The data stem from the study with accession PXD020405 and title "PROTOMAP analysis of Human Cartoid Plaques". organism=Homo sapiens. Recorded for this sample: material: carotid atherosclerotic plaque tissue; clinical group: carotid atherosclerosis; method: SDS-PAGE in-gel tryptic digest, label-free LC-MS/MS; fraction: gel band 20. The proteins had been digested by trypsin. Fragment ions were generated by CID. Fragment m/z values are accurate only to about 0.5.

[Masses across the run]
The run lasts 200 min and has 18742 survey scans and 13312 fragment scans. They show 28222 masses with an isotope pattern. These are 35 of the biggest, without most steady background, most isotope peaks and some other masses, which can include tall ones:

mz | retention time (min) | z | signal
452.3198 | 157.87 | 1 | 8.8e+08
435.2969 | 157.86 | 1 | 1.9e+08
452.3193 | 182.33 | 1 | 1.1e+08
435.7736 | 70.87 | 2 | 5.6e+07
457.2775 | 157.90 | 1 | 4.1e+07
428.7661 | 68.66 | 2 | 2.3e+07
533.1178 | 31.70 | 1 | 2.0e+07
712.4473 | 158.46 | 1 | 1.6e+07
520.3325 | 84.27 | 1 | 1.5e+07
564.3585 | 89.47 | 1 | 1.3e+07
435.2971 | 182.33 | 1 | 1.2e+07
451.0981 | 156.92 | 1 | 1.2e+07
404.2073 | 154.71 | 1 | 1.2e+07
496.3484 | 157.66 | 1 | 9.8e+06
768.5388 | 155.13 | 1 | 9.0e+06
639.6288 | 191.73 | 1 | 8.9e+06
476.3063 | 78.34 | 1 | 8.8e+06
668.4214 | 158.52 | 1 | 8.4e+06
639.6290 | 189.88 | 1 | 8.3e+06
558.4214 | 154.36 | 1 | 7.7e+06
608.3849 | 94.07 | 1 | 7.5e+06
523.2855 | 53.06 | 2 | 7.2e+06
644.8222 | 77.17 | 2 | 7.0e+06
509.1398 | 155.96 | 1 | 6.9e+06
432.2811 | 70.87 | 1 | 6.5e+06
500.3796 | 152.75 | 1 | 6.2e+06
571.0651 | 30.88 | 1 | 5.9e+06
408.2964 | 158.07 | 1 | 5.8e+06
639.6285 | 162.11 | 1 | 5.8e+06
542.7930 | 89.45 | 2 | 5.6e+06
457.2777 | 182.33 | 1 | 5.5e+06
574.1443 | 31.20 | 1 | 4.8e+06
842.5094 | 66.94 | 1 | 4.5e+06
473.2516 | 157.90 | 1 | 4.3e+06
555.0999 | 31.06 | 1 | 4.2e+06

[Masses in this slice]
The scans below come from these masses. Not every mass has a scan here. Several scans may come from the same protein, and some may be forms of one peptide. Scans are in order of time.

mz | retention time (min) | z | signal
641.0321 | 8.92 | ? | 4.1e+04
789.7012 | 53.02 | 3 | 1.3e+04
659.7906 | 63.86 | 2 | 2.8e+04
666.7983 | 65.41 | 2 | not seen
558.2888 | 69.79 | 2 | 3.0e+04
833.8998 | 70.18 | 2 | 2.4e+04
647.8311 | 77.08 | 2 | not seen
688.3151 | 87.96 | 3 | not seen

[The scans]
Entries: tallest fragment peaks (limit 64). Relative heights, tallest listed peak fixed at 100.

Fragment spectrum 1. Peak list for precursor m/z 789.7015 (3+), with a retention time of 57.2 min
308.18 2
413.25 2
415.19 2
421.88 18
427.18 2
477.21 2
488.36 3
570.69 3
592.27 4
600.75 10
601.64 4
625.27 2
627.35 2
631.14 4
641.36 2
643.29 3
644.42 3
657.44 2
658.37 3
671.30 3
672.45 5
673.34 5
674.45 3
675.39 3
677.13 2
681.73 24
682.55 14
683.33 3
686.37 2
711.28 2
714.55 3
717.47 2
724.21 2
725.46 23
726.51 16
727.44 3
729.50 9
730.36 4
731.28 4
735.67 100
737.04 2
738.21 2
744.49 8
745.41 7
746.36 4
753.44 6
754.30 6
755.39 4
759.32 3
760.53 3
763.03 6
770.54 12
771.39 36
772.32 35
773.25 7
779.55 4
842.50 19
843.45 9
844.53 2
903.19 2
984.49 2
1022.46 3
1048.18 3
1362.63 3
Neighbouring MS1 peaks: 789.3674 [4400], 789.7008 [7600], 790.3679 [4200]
Candidates, best first: unidentified

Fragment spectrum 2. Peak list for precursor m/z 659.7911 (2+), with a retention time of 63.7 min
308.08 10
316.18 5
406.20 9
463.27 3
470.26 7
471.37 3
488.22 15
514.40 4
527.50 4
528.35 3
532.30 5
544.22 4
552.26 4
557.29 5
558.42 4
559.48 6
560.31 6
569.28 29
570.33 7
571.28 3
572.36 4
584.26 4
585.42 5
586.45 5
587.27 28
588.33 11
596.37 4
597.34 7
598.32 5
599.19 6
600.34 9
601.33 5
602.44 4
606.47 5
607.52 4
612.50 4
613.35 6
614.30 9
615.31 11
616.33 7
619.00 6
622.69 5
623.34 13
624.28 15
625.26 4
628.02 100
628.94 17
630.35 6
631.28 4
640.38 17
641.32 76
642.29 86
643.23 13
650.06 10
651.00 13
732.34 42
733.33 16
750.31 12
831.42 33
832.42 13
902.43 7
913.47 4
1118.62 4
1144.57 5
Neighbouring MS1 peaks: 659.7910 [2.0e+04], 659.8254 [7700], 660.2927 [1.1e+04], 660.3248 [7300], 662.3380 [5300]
Candidates, best first:
#1 AEDTAVYYC[Carbamidomethyl]AR 99%
From: Immunoglobulin alpha-2 heavy chain (P0DOX2) (or a close relative)
What each peak is:
406.20: y3
569.28: y4
732.34: y5
831.42: y6
902.43: y7
1118.62: y9
624.28: y10^2
316.18: b3
488.22: b5
587.27: b6
750.31: b7
913.47: b8
1144.57: b10
552.26: y4-17
615.31: y10-18^2
470.26: b5-18
651.00: parent-18^2
570.33: y4+i
588.33: b6+i
733.33: y5+i
832.42: y6+i

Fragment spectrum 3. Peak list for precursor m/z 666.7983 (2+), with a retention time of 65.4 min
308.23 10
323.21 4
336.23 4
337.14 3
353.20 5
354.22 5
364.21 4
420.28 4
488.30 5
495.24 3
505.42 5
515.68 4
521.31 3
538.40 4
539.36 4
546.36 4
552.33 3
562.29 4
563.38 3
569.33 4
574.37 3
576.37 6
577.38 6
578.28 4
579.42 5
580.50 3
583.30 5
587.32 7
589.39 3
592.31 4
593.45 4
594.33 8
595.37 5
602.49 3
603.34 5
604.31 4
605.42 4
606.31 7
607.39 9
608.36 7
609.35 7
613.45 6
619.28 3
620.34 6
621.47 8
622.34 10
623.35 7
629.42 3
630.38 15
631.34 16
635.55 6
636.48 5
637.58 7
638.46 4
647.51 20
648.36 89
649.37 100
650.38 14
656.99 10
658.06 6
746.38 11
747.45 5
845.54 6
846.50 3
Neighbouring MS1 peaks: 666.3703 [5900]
Candidates, best first:
#1 AEDTAVYYC[Carbamidomethyl]AR[Methyl] 40%
From: Immunoglobulin alpha-2 heavy chain (P0DOX2) (or a close relative), if the peptide is right
What each peak is:
420.28: y3
583.30: y4
746.38: y5
631.34: y10^2
488.30: b5
587.32: b6
622.34: y10-18^2
569.33: b6-18
747.45: y5+i

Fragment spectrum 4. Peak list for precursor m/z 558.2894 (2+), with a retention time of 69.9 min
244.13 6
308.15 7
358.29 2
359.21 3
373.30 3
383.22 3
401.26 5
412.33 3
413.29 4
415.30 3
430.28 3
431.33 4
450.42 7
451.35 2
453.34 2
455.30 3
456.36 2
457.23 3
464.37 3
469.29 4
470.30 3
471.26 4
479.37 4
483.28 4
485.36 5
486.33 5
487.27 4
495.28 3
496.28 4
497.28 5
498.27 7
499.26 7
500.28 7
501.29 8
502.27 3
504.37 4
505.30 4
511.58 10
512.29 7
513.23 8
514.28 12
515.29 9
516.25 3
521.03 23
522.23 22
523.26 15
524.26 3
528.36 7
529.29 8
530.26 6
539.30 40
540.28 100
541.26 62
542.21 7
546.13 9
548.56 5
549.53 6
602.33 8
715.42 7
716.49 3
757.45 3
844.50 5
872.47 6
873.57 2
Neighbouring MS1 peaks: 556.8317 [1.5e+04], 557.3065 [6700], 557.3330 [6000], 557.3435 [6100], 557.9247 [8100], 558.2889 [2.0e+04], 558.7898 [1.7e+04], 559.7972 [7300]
Candidates, best first:
#1 TGLELSRDPAG 99%
From: Phospholipid transfer protein (PLTP, P55058)
What each peak is:
359.21: y4
515.29: y5
602.33: y6
715.42: y7
401.26: b4
514.28: b5
757.45: b7
872.47: b8
521.03: b10^2
498.27: y5-17
383.22: b4-18
496.28: b5-18
373.30: a4
486.33: a5
516.25: y5+i
716.49: y7+i
873.57: b8+i

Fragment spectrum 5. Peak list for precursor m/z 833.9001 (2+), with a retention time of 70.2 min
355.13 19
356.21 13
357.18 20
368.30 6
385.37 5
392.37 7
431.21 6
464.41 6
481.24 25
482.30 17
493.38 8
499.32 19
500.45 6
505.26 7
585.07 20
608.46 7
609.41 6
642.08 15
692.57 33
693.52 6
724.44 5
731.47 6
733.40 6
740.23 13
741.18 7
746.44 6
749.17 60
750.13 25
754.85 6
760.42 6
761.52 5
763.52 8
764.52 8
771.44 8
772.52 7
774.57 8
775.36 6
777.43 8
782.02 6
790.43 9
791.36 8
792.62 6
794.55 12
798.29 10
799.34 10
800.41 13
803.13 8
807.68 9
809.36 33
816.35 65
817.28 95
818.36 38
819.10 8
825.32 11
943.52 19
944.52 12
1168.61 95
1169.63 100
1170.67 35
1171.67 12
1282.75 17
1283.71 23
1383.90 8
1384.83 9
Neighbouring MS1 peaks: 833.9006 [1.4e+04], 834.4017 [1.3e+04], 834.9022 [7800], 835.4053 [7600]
Candidates, best first:
#1 AVLTNPQGDYDTSTGK 99%
From: Complement C1q subcomponent subunit C (C1QC, P02747)
What each peak is:
392.37: y4
493.38: y5
608.46: y6
771.44: y7
943.52: y9
1168.61: y11
585.07: y11^2
1282.75: y12
642.08: y12^2
1383.90: y13
692.57: y13^2
749.17: y14^2
385.37: b4
499.32: b5
724.44: b7
481.24: b5-18
763.52: b8-18
825.32: parent-18^2
500.45: b5+i
944.52: y9+i
1384.83: y13+i

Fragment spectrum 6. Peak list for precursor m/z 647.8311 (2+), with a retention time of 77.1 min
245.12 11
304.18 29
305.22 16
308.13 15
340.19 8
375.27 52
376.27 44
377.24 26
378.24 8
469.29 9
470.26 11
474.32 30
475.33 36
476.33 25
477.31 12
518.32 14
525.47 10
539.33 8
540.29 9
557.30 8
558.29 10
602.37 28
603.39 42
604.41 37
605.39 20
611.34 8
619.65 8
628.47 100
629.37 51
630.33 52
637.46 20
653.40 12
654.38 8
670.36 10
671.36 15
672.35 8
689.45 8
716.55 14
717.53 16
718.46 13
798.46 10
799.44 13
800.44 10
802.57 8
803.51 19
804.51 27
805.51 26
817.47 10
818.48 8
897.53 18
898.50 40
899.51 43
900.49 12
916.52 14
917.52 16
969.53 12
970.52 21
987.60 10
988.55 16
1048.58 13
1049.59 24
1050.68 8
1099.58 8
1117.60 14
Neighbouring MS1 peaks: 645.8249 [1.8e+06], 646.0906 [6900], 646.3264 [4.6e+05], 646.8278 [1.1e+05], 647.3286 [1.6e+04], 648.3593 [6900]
Candidates, best first:
#1 DKDEAC[Carbamidomethyl]VVLSR with an M+3 precursor 70%
From: Leucine-rich repeat transmembrane protein CCDC168 (CCDC168, Q8NDH2), if the peptide is right
What each peak is:
375.27: y3
474.32: y4
804.51: y7
1048.58: y9
917.52: b8
1117.60: b10
245.12: y2-17
916.52: y8-17
470.26: b4-18
899.51: b8-18
1099.58: b10-18
637.46: parent-18^2
900.49: b8-18+i

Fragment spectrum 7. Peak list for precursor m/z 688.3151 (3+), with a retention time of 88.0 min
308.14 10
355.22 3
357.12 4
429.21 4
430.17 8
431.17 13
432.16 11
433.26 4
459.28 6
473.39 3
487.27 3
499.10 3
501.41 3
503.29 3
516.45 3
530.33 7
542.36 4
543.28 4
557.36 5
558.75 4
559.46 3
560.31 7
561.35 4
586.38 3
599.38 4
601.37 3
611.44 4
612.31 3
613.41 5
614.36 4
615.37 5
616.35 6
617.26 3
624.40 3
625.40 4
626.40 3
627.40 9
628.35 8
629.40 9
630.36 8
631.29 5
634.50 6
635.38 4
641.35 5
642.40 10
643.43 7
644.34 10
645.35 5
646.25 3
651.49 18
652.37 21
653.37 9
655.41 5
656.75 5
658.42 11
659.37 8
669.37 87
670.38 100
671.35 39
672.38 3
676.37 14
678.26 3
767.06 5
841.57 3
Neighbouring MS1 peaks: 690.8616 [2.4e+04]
Candidates, best first:
#1 YTDYDSNSEEALPASGKSK with an M+1 precursor 35%
From: Peroxisome proliferator-activated receptor gamma coactivator 1-beta (PPARGC1B, Q86YN6), if the peptide is right
What each peak is:
658.42: b5
629.40: b11-18^2
430.17: y9^2 or b7^2

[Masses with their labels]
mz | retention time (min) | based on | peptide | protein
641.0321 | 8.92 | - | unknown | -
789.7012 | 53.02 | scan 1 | unknown | -
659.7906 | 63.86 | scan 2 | AEDTAVYYC[Carbamidomethyl]AR | Immunoglobulin alpha-2 heavy chain (P0DOX2) (or a close relative)
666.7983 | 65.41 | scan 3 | AEDTAVYYC[Carbamidomethyl]AR[Methyl] (only a guess) | Immunoglobulin alpha-2 heavy chain (P0DOX2) (or a close relative), if the peptide is right
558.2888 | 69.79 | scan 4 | TGLELSRDPAG | PLTP
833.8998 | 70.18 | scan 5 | AVLTNPQGDYDTSTGK | C1QC
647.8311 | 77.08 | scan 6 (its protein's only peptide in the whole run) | DKDEAC[Carbamidomethyl]VVLSR with an M+3 precursor (uncertain) | CCDC168, if the peptide is right (rests on one peptide)
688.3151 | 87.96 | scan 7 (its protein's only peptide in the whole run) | YTDYDSNSEEALPASGKSK with an M+1 precursor (only a guess) | PPARGC1B, if the peptide is right (rests on one peptide)